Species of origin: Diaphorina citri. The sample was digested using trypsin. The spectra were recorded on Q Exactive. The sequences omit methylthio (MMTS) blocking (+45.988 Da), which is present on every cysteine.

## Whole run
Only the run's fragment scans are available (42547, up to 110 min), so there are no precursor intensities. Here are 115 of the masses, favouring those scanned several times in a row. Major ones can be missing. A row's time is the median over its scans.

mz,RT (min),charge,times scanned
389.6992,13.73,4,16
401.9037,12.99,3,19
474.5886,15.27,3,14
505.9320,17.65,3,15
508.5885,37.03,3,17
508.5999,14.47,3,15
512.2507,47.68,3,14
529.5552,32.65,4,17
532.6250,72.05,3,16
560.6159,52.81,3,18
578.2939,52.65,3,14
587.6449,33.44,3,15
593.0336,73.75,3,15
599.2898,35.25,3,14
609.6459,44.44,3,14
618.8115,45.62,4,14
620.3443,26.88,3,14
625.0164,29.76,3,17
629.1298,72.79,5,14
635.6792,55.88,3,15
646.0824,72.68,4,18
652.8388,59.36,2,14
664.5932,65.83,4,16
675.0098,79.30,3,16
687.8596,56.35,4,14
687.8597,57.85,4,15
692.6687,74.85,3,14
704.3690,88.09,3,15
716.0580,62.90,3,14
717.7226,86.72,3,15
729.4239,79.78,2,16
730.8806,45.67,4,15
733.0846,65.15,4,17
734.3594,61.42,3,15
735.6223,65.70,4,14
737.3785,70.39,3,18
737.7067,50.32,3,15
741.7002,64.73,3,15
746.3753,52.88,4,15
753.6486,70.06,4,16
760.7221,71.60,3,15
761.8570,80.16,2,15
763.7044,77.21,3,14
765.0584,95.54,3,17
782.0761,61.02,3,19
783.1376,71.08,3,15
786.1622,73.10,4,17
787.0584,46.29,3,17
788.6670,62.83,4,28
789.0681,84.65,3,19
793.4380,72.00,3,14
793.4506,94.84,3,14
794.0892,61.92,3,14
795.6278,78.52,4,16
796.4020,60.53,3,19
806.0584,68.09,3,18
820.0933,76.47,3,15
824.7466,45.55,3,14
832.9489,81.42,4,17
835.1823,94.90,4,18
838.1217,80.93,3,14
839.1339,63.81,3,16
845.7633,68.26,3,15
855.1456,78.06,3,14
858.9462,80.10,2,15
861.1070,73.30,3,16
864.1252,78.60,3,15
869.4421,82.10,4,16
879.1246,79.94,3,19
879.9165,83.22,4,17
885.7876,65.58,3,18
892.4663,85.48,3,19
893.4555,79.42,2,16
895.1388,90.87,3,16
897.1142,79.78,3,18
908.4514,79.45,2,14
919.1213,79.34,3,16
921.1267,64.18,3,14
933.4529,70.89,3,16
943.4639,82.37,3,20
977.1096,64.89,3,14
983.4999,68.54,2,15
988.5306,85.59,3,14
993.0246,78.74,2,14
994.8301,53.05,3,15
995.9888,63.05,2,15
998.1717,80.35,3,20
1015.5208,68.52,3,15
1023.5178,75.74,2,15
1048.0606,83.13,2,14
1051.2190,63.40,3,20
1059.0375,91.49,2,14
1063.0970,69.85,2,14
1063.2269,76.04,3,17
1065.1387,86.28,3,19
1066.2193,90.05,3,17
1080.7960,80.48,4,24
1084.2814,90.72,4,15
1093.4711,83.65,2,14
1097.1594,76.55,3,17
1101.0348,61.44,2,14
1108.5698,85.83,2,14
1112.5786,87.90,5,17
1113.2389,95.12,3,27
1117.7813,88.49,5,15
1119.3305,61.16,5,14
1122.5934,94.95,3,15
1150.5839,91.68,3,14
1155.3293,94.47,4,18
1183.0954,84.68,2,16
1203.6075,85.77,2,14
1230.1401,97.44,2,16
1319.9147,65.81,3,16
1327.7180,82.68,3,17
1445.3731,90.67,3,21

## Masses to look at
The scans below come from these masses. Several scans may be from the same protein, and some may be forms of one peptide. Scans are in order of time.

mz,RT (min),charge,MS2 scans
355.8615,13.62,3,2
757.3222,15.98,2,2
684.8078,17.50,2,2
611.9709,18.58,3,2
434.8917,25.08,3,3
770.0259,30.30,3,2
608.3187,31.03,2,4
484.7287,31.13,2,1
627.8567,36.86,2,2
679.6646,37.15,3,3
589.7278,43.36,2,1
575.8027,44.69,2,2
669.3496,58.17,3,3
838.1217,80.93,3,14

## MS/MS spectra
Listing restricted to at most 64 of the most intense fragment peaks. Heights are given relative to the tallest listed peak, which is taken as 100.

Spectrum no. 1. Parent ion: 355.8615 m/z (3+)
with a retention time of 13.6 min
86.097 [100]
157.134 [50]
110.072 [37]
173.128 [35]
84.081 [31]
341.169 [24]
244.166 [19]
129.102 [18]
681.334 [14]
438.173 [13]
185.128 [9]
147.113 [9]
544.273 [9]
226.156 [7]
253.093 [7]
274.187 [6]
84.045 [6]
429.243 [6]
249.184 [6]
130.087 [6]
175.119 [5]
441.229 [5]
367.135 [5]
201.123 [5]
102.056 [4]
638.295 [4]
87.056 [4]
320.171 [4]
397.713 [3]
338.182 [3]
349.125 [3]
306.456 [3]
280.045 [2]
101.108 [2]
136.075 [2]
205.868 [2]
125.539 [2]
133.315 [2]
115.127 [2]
Ions assigned: y1 = 147.113; y2 = 244.166; y4 = 429.243; y5 = 544.273; y6 = 681.334; y6++ = 341.169; y7++ = 397.713; y8++ = 441.229; b2 = 185.128; y1-H2O = 129.102; y1-NH3 = 130.087; y2-H2O = 226.156; a2 = 157.134; internal LS-CO = 173.128; internal LS = 201.123; internal HD = 253.093; internal SIH-H2O = 320.171; internal SIH = 338.182; internal HDN = 367.135; internal HDNA = 438.173; imm. K-NH3 = 84.081; imm. L/I = 86.097; imm. N = 87.056; imm. K = 101.108; imm. H = 110.072
Proposed peptide: ALSIHDNAPK
ID confidence: high, 99%
Protein: Flocculation protein FLO11-like (LOC103510466, A0A3Q0IVL7)

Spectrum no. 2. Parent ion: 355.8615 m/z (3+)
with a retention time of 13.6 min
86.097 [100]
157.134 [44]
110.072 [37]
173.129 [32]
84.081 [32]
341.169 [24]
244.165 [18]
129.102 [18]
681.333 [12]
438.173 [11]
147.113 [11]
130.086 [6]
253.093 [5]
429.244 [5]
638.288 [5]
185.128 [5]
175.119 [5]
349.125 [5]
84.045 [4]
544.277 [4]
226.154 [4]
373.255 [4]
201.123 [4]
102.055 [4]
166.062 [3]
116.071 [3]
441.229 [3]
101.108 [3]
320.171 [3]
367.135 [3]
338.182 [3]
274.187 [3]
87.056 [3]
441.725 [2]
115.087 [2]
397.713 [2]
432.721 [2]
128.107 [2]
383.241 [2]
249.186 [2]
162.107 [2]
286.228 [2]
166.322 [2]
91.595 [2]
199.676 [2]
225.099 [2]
Same precursor as scan 1 and at about the same time. Shared peaks include scan 1's y1, y2, y4, y5, y6, y6++, y7++ and y8++.
Ions assigned: y1 = 147.113; y2 = 244.165; y4 = 429.244; y5 = 544.277; y6 = 681.333; y6++ = 341.169; y7++ = 397.713; y8++ = 441.229; b2 = 185.128; y1-H2O = 129.102; y1-NH3 = 130.086; y2-H2O = 226.154; y8-NH3++ = 432.721; a2 = 157.134; internal LS-CO = 173.129; internal LS = 201.123; internal HD-CO = 225.099; internal HD = 253.093; internal SIH-H2O = 320.171; internal SIH = 338.182; internal HDN = 367.135; internal HDNA = 438.173; imm. K-NH3 = 84.081; imm. L/I = 86.097; imm. N = 87.056; imm. K = 101.108; imm. H = 110.072
Proposed peptide: ALSIHDNAPK
ID confidence: high, 99%
Protein: Flocculation protein FLO11-like (LOC103510466, A0A3Q0IVL7)

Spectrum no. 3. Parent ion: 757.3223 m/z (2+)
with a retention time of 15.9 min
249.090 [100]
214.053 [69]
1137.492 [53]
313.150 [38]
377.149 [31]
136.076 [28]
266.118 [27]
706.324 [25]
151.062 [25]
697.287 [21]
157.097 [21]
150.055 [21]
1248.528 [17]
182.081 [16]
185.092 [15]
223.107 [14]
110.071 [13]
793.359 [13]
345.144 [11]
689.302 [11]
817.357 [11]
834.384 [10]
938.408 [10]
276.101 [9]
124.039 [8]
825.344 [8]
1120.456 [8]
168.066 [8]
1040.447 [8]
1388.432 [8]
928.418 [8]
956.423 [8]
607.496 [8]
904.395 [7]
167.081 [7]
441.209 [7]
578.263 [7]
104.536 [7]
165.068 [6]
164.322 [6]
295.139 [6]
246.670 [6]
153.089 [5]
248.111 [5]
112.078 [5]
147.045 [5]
Ions assigned: y1 = 182.081; y2 = 345.144; y5 = 697.287; y6 = 825.344; y8 = 1040.447; y9 = 1137.492; b2 = 249.090; b3 = 377.149; b6 = 689.302; b7 = 817.357; y9-NH3 = 1120.456; y10-NH3 = 1248.528; b2-CH4SO = 185.092; b3-CH4SO = 313.150; internal M[Oxidation]Q = 276.101; internal QPSQ = 441.209; internal PSQQHQ = 706.324; imm. H = 110.071; imm. Y = 136.076
Proposed peptide: TM[Oxidation]QPSQQHQSYY
ID confidence: high, 99%
Protein: Uncharacterized protein LOC103510441 isoform X1 (LOC103510441, A0A1S3D320)

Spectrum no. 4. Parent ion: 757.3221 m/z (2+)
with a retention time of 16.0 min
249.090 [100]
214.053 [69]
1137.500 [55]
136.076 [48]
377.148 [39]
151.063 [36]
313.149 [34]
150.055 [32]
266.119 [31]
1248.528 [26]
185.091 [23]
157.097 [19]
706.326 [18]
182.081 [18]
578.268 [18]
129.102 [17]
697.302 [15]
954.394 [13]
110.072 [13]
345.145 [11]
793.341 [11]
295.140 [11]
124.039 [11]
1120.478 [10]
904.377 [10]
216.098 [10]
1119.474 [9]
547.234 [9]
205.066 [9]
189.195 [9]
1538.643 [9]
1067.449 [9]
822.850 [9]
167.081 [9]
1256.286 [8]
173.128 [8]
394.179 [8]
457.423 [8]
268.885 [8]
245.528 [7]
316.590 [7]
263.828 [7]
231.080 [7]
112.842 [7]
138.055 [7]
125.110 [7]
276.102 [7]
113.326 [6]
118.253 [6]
The same precursor as scan 3 and at about the same time. Recurring here: scan 3's b2, b3, y1, y2, y5 and y9.
Ions assigned: y1 = 182.081; y2 = 345.145; y5 = 697.302; y9 = 1137.500; b2 = 249.090; b3 = 377.148; b8 = 954.394; y9-H2O = 1119.474; y9-NH3 = 1120.478; y10-NH3 = 1248.528; b2-CH4SO = 185.091; b2-H2O = 231.080; b3-CH4SO = 313.149; internal SQ = 216.098; internal M[Oxidation]Q = 276.102; internal PSQQH = 578.268; internal PSQQHQ = 706.326; imm. H = 110.072; imm. Y = 136.076
Proposed peptide: TM[Oxidation]QPSQQHQSYY
ID confidence: high, 99%
Protein: Uncharacterized protein LOC103510441 isoform X1 (LOC103510441, A0A1S3D320)

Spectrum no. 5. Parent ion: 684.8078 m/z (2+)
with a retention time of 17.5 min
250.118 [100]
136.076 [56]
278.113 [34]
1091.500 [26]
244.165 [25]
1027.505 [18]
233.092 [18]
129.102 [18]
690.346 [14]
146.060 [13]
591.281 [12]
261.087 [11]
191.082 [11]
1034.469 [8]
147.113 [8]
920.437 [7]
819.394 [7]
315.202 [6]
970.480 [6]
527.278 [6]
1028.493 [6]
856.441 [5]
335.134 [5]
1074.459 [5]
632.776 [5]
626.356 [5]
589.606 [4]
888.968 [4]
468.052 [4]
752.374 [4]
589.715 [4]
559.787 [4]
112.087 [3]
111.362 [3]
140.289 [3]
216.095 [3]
Ions assigned: y1 = 147.113; y2 = 244.165; y3 = 315.202; y5 = 591.281; y6 = 690.346; y7 = 819.394; y8 = 920.437; y9 = 1034.469; y10 = 1091.500; b2 = 278.113; b3 = 335.134; y1-H2O = 129.102; y5-CH4SO = 527.278; y8-CH4SO = 856.441; y9-CH4SO = 970.480; y10-CH4SO = 1027.505; b2-NH3 = 261.087; a2 = 250.118; imm. Y = 136.076
Proposed peptide: NYGNTEVEM[Oxidation]APK
ID confidence: high, 99%
Protein: Uncharacterized protein LOC103510441 isoform X1 (LOC103510441, A0A1S3D320)

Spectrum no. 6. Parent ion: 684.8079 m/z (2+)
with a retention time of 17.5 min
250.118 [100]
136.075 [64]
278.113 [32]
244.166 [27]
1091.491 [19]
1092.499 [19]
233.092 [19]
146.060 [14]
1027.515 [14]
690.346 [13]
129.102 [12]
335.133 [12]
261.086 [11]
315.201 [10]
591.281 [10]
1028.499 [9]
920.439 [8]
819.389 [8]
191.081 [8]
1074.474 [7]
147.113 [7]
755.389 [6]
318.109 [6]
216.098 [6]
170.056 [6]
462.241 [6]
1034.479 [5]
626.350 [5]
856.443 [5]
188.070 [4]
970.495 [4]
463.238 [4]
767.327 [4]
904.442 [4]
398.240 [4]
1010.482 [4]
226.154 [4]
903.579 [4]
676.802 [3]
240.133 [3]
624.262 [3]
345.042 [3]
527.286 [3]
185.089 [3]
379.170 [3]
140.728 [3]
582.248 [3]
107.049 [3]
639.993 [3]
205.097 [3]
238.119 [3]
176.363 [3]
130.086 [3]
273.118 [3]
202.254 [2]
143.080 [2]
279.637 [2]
Same precursor as scan 5 and at about the same time. The peaks in common include scan 5's y2, y3, y5, y6, y7, y8, y9 and y10.
Ions assigned: y1 = 147.113; y2 = 244.166; y3 = 315.201; y4 = 462.241; y5 = 591.281; y6 = 690.346; y7 = 819.389; y8 = 920.439; y9 = 1034.479; y10 = 1091.491; b2 = 278.113; b3 = 335.133; y1-H2O = 129.102; y1-NH3 = 130.086; y2-H2O = 226.154; y4-CH4SO = 398.240; y6-CH4SO = 626.350; y7-CH4SO = 755.389; y8-CH4SO = 856.443; y10-NH3 = 1074.474; b2-NH3 = 261.086; b3-NH3 = 318.109; a2 = 250.118; internal NT = 216.098; internal GNT = 273.118; imm. Y = 136.075; y10 isotope = 1092.499
Proposed peptide: NYGNTEVEM[Oxidation]APK
ID confidence: high, 99%
Protein: Uncharacterized protein LOC103510441 isoform X1 (LOC103510441, A0A1S3D320)

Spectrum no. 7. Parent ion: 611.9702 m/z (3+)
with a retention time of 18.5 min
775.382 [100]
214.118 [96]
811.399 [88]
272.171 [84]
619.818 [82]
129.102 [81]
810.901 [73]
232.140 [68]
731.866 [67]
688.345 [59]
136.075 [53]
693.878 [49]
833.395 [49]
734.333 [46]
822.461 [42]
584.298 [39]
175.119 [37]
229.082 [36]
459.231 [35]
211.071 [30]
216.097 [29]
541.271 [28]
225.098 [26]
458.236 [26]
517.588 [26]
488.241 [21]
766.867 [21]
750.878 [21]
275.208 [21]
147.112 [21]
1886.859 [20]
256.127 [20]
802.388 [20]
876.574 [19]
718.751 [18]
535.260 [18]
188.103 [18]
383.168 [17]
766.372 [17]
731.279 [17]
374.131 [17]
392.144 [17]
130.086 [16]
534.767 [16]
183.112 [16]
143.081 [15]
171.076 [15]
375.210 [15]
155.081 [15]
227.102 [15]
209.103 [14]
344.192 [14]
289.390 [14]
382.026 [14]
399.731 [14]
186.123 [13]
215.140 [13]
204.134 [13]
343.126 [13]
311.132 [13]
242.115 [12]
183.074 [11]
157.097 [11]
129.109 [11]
Ions assigned: y1 = 175.119; y2 = 232.140; y4 = 458.236; y9++ = 534.767; y10++ = 584.298; y11++ = 619.818; y12++ = 688.345; y13++ = 731.866; y14++ = 775.382; y15++ = 810.901; b3 = 214.118; b9 = 766.372; y14-NH3++ = 766.867; y15-NH3++ = 802.388; a3 = 186.123; internal ASSH = 383.168; imm. Y = 136.075; y15++ isotope = 811.399
Proposed peptide: GGVASSHAVAYGYRPEGR
ID confidence: high, 99%
Protein: Uncharacterized protein LOC103510441 isoform X1 (LOC103510441, A0A1S3D320)

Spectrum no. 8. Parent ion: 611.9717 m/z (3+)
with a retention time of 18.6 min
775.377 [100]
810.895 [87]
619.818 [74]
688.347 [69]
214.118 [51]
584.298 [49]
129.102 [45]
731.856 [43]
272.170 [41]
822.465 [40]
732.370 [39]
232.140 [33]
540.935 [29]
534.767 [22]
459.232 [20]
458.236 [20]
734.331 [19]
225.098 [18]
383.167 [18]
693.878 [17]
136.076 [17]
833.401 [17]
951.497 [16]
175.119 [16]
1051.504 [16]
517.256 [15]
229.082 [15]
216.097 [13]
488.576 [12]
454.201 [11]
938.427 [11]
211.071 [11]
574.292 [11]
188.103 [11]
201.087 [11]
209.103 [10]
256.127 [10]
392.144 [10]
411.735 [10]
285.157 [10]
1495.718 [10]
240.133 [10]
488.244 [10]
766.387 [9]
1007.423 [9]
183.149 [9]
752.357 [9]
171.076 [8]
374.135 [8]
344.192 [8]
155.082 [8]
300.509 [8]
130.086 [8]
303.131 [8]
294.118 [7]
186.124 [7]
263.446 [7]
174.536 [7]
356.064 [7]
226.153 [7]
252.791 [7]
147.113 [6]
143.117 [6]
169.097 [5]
Same precursor as scan 7 and at about the same time. Recurring here: that scan's y4, y9++, y10++, y11++, y12++, y13++, y14++ and y15++.
Ions assigned: y1 = 175.119; y2 = 232.140; y4 = 458.236; y9++ = 534.767; y10++ = 584.298; y11++ = 619.818; y12++ = 688.347; y13++ = 731.856; y14++ = 775.377; y15++ = 810.895; y15+++ = 540.935; b3 = 214.118; b4 = 285.157; b9 = 766.387; y9-NH3 = 1051.504; a3 = 186.124; internal HA = 209.103; internal SH = 225.098; internal ASSH = 383.167; imm. Y = 136.076
Proposed peptide: GGVASSHAVAYGYRPEGR
ID confidence: high, 99%
Protein: Uncharacterized protein LOC103510441 isoform X1 (LOC103510441, A0A1S3D320)

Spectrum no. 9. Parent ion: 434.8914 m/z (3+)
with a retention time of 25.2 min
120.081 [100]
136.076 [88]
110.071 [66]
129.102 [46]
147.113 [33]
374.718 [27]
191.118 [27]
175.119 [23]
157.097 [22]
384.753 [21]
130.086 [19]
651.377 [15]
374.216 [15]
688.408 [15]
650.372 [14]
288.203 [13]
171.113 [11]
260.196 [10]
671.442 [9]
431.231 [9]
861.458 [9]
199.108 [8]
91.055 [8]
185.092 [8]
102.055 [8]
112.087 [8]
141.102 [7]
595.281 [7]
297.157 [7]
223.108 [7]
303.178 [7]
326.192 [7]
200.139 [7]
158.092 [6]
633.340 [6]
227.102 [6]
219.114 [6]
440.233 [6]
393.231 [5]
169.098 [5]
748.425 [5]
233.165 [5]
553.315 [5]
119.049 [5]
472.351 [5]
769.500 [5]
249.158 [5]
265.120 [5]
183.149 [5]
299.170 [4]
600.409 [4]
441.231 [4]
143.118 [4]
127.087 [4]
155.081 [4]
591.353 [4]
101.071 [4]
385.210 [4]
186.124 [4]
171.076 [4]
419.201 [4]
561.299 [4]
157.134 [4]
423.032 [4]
Ions assigned: none made
Proposed peptide: no peptide assigned

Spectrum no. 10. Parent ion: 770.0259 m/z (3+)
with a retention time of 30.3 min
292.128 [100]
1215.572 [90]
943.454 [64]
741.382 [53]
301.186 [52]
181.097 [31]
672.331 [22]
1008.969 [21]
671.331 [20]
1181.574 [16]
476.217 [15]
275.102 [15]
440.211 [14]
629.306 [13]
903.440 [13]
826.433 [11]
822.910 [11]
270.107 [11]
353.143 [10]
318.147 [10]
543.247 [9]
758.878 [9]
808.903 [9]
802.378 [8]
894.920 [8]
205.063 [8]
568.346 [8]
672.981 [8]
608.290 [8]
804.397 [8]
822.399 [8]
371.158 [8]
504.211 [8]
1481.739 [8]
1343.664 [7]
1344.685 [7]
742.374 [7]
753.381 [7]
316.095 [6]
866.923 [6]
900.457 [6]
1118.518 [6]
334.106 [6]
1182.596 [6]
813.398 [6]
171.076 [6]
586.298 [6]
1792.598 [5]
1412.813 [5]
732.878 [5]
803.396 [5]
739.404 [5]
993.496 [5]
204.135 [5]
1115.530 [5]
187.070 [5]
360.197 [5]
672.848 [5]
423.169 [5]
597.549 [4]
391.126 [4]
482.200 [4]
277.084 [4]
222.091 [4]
Ions assigned: y3 = 360.197; y5 = 586.298; y11 = 1118.518; y12 = 1215.572; y12++ = 608.290; y13 = 1343.664; y13++ = 672.331; y16++ = 808.903; y18++ = 894.920; y19++ = 943.454; y19+++ = 629.306; y20++ = 1008.969; y20+++ = 672.981; b2 = 292.128; b3 = 423.169; b2-NH3 = 275.102; internal PGD = 270.107; internal TAK = 301.186
Proposed peptide: YQMPGDTTAKPGPGAYSPENAR
ID confidence: fairly high, 90%
Protein: Flocculation protein FLO11-like (LOC103510466, A0A3Q0IVL7)

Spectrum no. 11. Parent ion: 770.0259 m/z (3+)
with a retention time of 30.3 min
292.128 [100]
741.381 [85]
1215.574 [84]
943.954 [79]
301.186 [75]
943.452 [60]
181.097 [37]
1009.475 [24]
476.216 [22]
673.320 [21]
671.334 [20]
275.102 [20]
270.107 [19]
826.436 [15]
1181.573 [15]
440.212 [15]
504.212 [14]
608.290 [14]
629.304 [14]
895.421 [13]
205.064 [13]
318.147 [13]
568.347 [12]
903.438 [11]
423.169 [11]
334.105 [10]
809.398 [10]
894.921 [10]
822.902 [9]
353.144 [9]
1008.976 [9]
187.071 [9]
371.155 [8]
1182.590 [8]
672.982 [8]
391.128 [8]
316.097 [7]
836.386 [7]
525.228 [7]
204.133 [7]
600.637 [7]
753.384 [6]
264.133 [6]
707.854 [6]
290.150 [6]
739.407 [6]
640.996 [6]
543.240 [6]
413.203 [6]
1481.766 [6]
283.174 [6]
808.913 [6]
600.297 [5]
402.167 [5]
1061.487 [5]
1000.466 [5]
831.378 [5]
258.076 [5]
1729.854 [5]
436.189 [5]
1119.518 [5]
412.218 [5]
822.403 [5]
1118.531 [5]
Same precursor as scan 10 and at about the same time. Recurring here: that scan's y12, y12++, y16++, y18++, y19++, y19+++, y20++ and y20+++.
Ions assigned: y6 = 673.320; y7 = 836.386; y10 = 1061.487; y11 = 1118.531; y12 = 1215.574; y12++ = 608.290; y14++ = 707.854; y16++ = 808.913; y18++ = 894.921; y19++ = 943.452; y19+++ = 629.304; y20++ = 1008.976; y20+++ = 672.982; b2 = 292.128; b3 = 423.169; y20-NH3++ = 1000.466; b2-NH3 = 275.102; a2 = 264.133; internal PGD = 270.107; internal KPG = 283.174; internal TAK = 301.186; internal PGDT = 371.155; internal PGAYS = 476.216; internal PGDTTA = 543.240; y18++ isotope = 895.421; y19++ isotope = 943.954
Proposed peptide: YQMPGDTTAKPGPGAYSPENAR
ID confidence: fairly high, 90%
Protein: Flocculation protein FLO11-like (LOC103510466, A0A3Q0IVL7)

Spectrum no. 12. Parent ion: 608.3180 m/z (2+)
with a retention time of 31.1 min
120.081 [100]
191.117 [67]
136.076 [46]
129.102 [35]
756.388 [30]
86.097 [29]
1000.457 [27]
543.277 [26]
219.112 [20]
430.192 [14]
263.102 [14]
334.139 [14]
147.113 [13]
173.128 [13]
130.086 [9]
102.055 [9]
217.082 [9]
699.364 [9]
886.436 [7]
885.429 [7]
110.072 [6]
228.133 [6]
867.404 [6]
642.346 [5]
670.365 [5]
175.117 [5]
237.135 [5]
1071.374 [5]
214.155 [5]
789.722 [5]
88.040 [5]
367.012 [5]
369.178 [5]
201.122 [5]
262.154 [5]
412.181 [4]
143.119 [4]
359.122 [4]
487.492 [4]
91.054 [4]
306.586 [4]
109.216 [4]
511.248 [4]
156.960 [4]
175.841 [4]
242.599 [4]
Ions assigned: none made
Proposed peptide: no confident match

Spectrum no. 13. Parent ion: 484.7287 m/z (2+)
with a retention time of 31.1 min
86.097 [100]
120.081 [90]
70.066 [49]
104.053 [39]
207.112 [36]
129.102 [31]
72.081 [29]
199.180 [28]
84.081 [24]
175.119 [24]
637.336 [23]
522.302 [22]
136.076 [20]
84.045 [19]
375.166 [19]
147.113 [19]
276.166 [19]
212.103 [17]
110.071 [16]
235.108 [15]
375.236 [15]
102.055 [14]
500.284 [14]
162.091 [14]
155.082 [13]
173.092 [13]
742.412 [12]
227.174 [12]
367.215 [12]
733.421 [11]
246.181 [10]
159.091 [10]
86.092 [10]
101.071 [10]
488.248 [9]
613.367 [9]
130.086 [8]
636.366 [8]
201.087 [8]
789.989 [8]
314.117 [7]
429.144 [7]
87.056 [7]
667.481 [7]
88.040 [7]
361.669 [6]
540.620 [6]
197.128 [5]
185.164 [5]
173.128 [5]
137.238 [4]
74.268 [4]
Ions assigned: y1 = 175.119; y2 = 276.166; y3 = 375.236; y4 = 522.302; y5 = 637.336; b2 = 201.087; b3-H2O = 314.117; b4-H2O = 429.144; a1 = 102.055; a2 = 173.092; imm. V = 72.081; imm. E-H2O = 84.045; imm. D = 88.040; imm. M = 104.053; imm. F = 120.081
Proposed peptide: EAMDFVTR
ID confidence: high, 99%
Protein: Proteasome subunit beta (LOC103507227, A0A1S3CXK7)

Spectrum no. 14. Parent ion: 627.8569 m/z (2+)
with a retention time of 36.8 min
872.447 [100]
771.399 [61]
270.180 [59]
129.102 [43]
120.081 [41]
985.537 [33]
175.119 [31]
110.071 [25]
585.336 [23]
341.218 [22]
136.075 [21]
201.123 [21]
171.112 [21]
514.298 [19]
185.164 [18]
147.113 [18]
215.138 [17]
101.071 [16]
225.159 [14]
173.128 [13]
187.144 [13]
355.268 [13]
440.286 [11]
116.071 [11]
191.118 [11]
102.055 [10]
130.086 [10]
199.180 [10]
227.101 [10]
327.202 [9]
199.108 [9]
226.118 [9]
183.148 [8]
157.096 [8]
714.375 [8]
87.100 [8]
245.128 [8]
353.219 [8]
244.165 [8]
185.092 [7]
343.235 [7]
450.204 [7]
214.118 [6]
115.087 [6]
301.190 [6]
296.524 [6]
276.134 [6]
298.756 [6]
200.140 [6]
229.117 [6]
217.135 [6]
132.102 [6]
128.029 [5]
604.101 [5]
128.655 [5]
Ions assigned: y1 = 175.119; y4 = 514.298; y5 = 585.336; y6 = 714.375; y7 = 771.399; y8 = 872.447; y9 = 985.537; b2 = 171.112; b3 = 270.180; imm. E = 102.055
Proposed peptide: LGVITGEAPIER
ID confidence: high, 99%
Protein: Proteasome subunit beta (LOC103507227, A0A1S3CXK7)

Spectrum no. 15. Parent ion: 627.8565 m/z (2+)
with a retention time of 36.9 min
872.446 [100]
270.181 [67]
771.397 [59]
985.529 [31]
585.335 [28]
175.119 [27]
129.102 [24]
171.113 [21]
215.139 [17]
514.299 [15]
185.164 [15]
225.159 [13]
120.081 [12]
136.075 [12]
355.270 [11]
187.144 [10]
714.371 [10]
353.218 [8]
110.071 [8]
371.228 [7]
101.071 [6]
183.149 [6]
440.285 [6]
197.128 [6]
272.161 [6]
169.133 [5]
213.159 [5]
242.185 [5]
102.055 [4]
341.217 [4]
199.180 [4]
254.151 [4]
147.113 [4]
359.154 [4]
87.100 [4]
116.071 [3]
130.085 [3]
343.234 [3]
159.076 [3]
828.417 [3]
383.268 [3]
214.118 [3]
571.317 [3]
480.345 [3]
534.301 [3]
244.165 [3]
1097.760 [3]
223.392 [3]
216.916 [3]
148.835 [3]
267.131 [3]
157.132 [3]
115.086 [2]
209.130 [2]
Same precursor as scan 14 and at about the same time. The peaks in common include that scan's b3, y1, y4, y5, y6, y7, y8 and y9.
Ions assigned: y1 = 175.119; y4 = 514.299; y5 = 585.335; y6 = 714.371; y7 = 771.397; y8 = 872.446; y9 = 985.529; y11++ = 571.317; b2 = 171.113; b3 = 270.181; b4 = 383.268; a3 = 242.185; a4 = 355.270; internal TG = 159.076; internal VI-CO = 185.164; internal IT-CO = 187.144; internal IT-H2O = 197.128; internal VI = 213.159; internal IT = 215.139; internal ITG-H2O = 254.151; internal ITG = 272.161; internal TGEA = 359.154; internal GVIT = 371.228; imm. E = 102.055
Proposed peptide: LGVITGEAPIER
ID confidence: high, 99%
Protein: Proteasome subunit beta (LOC103507227, A0A1S3CXK7)

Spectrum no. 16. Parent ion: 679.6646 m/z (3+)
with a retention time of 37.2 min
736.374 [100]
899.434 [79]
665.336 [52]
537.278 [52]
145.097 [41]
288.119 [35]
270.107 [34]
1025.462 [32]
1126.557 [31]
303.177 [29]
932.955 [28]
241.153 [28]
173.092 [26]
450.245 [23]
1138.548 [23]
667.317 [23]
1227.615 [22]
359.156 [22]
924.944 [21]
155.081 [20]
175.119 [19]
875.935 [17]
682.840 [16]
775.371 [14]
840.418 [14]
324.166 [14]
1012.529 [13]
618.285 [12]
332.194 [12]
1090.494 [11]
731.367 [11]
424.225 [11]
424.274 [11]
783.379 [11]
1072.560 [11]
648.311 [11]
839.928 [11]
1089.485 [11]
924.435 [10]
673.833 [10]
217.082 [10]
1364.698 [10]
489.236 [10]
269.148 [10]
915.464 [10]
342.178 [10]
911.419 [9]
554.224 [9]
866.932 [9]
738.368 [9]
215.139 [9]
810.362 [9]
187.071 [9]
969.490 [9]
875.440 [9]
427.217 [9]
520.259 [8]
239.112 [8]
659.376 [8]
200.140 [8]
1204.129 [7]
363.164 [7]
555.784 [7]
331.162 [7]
Ions assigned: y1 = 175.119; y3 = 303.177; y4 = 450.245; y5 = 537.278; y6 = 665.336; y7 = 736.374; y8 = 899.434; y9 = 1012.529; y10 = 1126.557; y11 = 1227.615; y12++ = 682.840; y14++ = 783.379; y15++ = 839.928; y16++ = 875.440; y17++ = 932.955; b2 = 173.092; b3 = 288.119; b4 = 359.156; b8 = 810.362; b9 = 911.419; b10 = 1025.462; b11 = 1138.548; y5-NH3 = 520.259; y6-NH3 = 648.311; y6-H2O++ = 324.166; y12-H2O++ = 673.833; y16-NH3++ = 866.932; y17-NH3++ = 924.435; b2-H2O = 155.081; b3-H2O = 270.107; a2 = 145.097; a4 = 331.162; internal DA = 187.071; internal TD = 217.082; internal HT = 239.112; internal YAQ = 363.164; y16++ isotope = 875.935; y17-NH3++ isotope = 924.944
Proposed peptide: ATDALSNHTNIYAQSFGAR
ID confidence: high, 99%
Protein: Flocculation protein FLO11-like (LOC103510466, A0A3Q0IVL7)

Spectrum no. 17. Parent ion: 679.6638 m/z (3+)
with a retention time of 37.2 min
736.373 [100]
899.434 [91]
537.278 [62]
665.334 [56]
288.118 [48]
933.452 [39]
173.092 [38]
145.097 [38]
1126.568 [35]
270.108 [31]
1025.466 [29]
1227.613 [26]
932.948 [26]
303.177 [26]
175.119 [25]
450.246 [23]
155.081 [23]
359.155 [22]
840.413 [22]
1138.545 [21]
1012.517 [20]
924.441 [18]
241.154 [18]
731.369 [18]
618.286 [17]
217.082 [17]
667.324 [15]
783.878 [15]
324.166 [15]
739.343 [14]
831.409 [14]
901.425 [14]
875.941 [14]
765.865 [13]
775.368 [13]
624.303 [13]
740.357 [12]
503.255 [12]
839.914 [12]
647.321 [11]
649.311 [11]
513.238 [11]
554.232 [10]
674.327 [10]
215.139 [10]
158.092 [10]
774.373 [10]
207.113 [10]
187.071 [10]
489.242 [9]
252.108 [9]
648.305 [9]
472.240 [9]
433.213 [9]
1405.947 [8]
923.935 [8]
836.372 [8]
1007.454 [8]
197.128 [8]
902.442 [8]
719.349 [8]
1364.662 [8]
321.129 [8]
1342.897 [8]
The same precursor as scan 16 and at about the same time. Shared peaks include that scan's y6, y7, y8, y9, y10, y11, y15++ and y17++.
Ions assigned: y1 = 175.119; y3 = 303.177; y4 = 450.246; y5 = 537.278; y6 = 665.334; y7 = 736.373; y8 = 899.434; y9 = 1012.517; y10 = 1126.568; y11 = 1227.613; y12 = 1364.662; y15++ = 839.914; y17++ = 932.948; b2 = 173.092; b3 = 288.118; b4 = 359.155; b5 = 472.240; b10 = 1025.466; b10++ = 513.238; b11 = 1138.545; y1-NH3 = 158.092; y4-NH3 = 433.213; y6-H2O = 647.321; y6-NH3 = 648.305; y6-H2O++ = 324.166; y7-NH3 = 719.349; y12-NH3++ = 674.327; y14-H2O++ = 774.373; y15-NH3++ = 831.409; y17-H2O++ = 923.935; y17-NH3++ = 924.441; b2-H2O = 155.081; b3-H2O = 270.108; b10-H2O = 1007.454; a2 = 145.097; internal DA = 187.071; internal TD = 217.082; internal NH = 252.108; y15++ isotope = 840.413; y17++ isotope = 933.452
Proposed peptide: ATDALSNHTNIYAQSFGAR
ID confidence: high, 99%
Protein: Flocculation protein FLO11-like (LOC103510466, A0A3Q0IVL7)

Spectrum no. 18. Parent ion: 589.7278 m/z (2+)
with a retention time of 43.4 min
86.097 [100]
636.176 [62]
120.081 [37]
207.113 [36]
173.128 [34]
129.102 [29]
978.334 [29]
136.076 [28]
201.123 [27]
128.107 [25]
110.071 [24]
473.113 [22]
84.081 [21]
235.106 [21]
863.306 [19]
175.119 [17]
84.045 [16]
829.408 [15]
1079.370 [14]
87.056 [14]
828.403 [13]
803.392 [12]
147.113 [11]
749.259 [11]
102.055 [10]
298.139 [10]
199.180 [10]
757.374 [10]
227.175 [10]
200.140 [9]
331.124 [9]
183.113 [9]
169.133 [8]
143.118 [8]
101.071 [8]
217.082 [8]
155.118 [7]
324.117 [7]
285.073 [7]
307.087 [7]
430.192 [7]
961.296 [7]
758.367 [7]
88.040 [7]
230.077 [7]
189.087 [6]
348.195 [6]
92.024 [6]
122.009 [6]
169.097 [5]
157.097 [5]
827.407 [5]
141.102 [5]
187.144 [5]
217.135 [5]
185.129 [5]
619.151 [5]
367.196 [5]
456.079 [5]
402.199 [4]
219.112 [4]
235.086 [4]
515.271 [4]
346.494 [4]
Ions assigned: y1 = 175.119; y2 = 324.117; y3 = 473.113; y4 = 636.176; y5 = 749.259; y6 = 863.306; y7 = 978.334; y8 = 1079.370; b2 = 201.123; b4 = 430.192; y2-NH3 = 307.087; y4-NH3 = 619.151; y7-NH3 = 961.296; b2-H2O = 183.113; b3-H2O = 298.139; a2 = 173.128; a4 = 402.199; internal TD-CO = 189.087; internal TD = 217.082; internal DN = 230.077; internal TDN = 331.124; imm. L/I = 86.097; imm. N = 87.056; imm. D = 88.040; imm. Y = 136.076
Proposed peptide: VTDNIYCCR
ID confidence: high, 99%
Protein: Proteasome subunit beta (LOC103507227, A0A1S3CXK7)

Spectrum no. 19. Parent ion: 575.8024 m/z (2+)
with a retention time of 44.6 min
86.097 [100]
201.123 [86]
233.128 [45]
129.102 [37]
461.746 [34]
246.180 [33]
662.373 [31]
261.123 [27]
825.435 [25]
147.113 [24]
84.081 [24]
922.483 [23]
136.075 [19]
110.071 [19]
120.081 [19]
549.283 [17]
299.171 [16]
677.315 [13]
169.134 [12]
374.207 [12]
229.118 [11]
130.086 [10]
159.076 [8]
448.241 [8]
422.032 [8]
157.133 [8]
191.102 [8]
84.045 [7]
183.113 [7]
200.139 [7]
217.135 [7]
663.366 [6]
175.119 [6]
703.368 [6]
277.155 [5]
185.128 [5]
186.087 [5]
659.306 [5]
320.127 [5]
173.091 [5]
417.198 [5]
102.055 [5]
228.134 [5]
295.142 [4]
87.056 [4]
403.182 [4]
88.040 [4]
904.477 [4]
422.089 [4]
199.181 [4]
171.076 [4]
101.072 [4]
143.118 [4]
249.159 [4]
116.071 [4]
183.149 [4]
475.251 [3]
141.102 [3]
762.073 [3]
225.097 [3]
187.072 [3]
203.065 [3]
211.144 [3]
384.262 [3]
Ions assigned: y1 = 147.113; y2 = 246.180; y4 = 448.241; y5 = 549.283; y6 = 662.373; y7 = 825.435; y8 = 922.483; y8++ = 461.746; b2 = 229.118; b6 = 703.368; y1-H2O = 129.102; y1-NH3 = 130.086; y8-H2O = 904.477; a1 = 88.040; a2 = 201.123; internal LP-CO = 183.149; internal SD = 203.065; internal LP = 211.144; internal PY-CO = 233.128; internal YL-CO = 249.159; internal PY = 261.123; internal YL = 277.155; internal LPY = 374.207; internal TSDV = 403.182; internal LTSD = 417.198; internal PYLT = 475.251; internal PYLTSD = 677.315; imm. K-NH3 = 84.081; imm. L/I = 86.097; imm. Y = 136.075
Proposed peptide: DLPYLTSDVK
ID confidence: high, 99%
Protein: Proteasome subunit beta (LOC103507227, A0A1S3CXK7)

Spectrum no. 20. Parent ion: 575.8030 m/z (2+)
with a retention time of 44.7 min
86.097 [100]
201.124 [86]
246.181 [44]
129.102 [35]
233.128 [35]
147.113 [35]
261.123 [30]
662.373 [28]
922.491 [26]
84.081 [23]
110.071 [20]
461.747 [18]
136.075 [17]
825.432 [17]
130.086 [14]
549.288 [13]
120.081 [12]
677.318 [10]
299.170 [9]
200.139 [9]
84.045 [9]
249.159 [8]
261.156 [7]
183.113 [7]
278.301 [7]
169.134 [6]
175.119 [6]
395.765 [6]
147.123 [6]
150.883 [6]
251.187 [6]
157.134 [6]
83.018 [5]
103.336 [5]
The same precursor as scan 19 and at about the same time. The peaks in common include scan 19's y1, y2, y5, y6, y7, y8 and y8++.
Ions assigned: y1 = 147.113; y2 = 246.181; y5 = 549.288; y6 = 662.373; y7 = 825.432; y8 = 922.491; y8++ = 461.747; y1-H2O = 129.102; y1-NH3 = 130.086; a2 = 201.124; internal PY-CO = 233.128; internal PY = 261.123; internal PYLTSD = 677.318; imm. K-NH3 = 84.081; imm. L/I = 86.097; imm. Y = 136.075
Proposed peptide: DLPYLTSDVK
ID confidence: high, 99%
Protein: Proteasome subunit beta (LOC103507227, A0A1S3CXK7)

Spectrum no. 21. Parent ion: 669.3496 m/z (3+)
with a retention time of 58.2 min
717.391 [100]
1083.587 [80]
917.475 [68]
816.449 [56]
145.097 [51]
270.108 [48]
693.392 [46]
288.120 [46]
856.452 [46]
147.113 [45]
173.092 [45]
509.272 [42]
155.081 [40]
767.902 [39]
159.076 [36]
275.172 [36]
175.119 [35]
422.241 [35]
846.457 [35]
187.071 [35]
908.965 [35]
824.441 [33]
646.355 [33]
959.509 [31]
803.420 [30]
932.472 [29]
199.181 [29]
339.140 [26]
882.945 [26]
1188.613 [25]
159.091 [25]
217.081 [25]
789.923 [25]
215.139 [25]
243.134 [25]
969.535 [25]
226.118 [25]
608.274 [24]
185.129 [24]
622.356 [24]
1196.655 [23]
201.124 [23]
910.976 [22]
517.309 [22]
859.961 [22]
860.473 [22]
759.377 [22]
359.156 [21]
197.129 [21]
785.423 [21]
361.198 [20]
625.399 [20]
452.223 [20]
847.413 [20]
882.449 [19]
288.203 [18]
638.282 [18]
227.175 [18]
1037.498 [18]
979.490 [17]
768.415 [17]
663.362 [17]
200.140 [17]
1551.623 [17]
Ions assigned: y1 = 147.113; y3 = 275.172; y4 = 422.241; y5 = 509.272; y6 = 622.356; y7 = 693.392; y8 = 856.452; y9 = 969.535; y10 = 1083.587; y11 = 1196.655; y14++ = 767.902; y15++ = 824.441; y16++ = 859.961; y17++ = 917.475; b2 = 173.092; b3 = 288.120; b4 = 359.156; b10 = 1037.498; y2-H2O = 200.140; y2-NH3 = 201.124; y17-NH3++ = 908.965; b2-H2O = 155.081; b3-H2O = 270.108; a2 = 145.097; internal DA-CO = 159.076; internal AL = 185.129; internal DA = 187.071; internal TD = 217.081; internal SNH = 339.140; internal LSNH = 452.223
Proposed peptide: ATDALSNHINIYALSFGAK
ID confidence: high, 99%
Protein: Flocculation protein FLO11-like (LOC103510466, A0A3Q0IVL7)

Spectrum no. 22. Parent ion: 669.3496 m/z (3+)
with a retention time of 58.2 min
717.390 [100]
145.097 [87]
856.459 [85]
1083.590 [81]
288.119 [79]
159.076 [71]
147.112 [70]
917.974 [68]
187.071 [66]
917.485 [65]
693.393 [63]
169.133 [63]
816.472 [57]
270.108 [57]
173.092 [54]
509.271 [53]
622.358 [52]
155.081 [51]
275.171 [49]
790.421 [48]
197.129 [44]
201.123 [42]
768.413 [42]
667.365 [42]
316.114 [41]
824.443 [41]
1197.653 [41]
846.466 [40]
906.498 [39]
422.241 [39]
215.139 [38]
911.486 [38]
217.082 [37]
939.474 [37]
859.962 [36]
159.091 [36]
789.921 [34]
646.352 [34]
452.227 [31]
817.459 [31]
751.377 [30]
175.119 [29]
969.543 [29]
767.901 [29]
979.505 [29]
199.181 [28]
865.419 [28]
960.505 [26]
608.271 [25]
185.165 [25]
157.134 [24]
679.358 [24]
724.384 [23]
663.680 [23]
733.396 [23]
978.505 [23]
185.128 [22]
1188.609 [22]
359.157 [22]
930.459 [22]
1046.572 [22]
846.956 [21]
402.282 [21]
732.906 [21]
The same precursor as scan 21 and at about the same time. Recurring here: that scan's y7, y8, y9, y10, y14++, y15++, y16++ and y17++.
Ions assigned: y1 = 147.112; y3 = 275.171; y4 = 422.241; y5 = 509.271; y6 = 622.358; y7 = 693.393; y8 = 856.459; y9 = 969.543; y10 = 1083.590; y12++ = 667.365; y13++ = 724.384; y14++ = 767.901; y15++ = 824.443; y16++ = 859.962; y17++ = 917.485; b2 = 173.092; b3 = 288.119; b4 = 359.157; b18++ = 930.459; y2-NH3 = 201.123; b2-H2O = 155.081; b3-H2O = 270.108; a2 = 145.097; precursor-NH3+++ = 663.680; internal AL-CO = 157.134; internal DA-CO = 159.076; internal AL = 185.128; internal DA = 187.071; internal TD = 217.082; internal LSNH = 452.227
Proposed peptide: ATDALSNHINIYALSFGAK
ID confidence: high, 99%
Protein: Flocculation protein FLO11-like (LOC103510466, A0A3Q0IVL7)

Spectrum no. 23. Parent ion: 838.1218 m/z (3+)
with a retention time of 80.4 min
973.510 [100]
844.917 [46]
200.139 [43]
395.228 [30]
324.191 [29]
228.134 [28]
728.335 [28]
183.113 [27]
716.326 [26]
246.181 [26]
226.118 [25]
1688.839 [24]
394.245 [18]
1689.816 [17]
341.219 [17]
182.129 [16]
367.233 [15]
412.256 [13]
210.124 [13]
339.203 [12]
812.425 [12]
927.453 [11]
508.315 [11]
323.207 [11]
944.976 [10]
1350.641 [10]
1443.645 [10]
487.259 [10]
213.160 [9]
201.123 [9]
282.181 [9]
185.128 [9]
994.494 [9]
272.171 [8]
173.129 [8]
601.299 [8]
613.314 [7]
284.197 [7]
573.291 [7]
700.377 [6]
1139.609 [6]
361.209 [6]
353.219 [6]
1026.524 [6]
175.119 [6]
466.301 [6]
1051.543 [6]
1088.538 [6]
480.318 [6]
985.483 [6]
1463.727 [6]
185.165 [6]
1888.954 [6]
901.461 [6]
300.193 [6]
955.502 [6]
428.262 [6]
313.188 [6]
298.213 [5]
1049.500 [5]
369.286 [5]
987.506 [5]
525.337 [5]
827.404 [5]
Ions assigned: none made
Proposed peptide: no reliable match

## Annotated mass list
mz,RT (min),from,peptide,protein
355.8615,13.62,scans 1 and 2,ALSIHDNAPK,Flocculation protein FLO11-like (A0A3Q0IVL7)
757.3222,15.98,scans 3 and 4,TM[Oxidation]QPSQQHQSYY,Uncharacterized protein LOC103510441 isoform X1 (A0A1S3D320)
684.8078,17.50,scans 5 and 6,NYGNTEVEM[Oxidation]APK,Uncharacterized protein LOC103510441 isoform X1 (A0A1S3D320)
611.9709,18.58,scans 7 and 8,GGVASSHAVAYGYRPEGR,Uncharacterized protein LOC103510441 isoform X1 (A0A1S3D320)
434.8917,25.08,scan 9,no label,-
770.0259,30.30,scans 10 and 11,YQMPGDTTAKPGPGAYSPENAR,Flocculation protein FLO11-like (A0A3Q0IVL7)
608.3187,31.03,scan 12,no label,-
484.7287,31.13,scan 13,EAMDFVTR,Proteasome subunit beta (A0A1S3CXK7)
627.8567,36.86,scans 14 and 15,LGVITGEAPIER,Proteasome subunit beta (A0A1S3CXK7)
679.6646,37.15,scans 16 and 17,ATDALSNHTNIYAQSFGAR,Flocculation protein FLO11-like (A0A3Q0IVL7)
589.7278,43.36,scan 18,VTDNIYCCR,Proteasome subunit beta (A0A1S3CXK7)
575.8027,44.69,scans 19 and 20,DLPYLTSDVK,Proteasome subunit beta (A0A1S3CXK7)
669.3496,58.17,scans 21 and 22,ATDALSNHINIYALSFGAK,Flocculation protein FLO11-like (A0A3Q0IVL7)
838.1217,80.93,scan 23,no label,-

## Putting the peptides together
- Scans 1, 2, 10, 11, 16, 17, 21 and 22: 4 peptides of Flocculation protein FLO11-like (LOC103510466, A0A3Q0IVL7). These scans cover residues 49-58, 123-141, 678-696 and 732-753 of its 782 residues.
- Scans 3, 4, 5, 6, 7 and 8: 3 peptides of Uncharacterized protein LOC103510441 isoform X1 (LOC103510441, A0A1S3D320). These scans cover residues 223-264 of its 264 residues.
- Scans 13, 14, 15, 18, 19 and 20: 4 peptides of Proteasome subunit beta (LOC103507227, A0A1S3CXK7). These scans cover residues 65-73, 179-186, 204-215 and 222-231 of its 231 residues.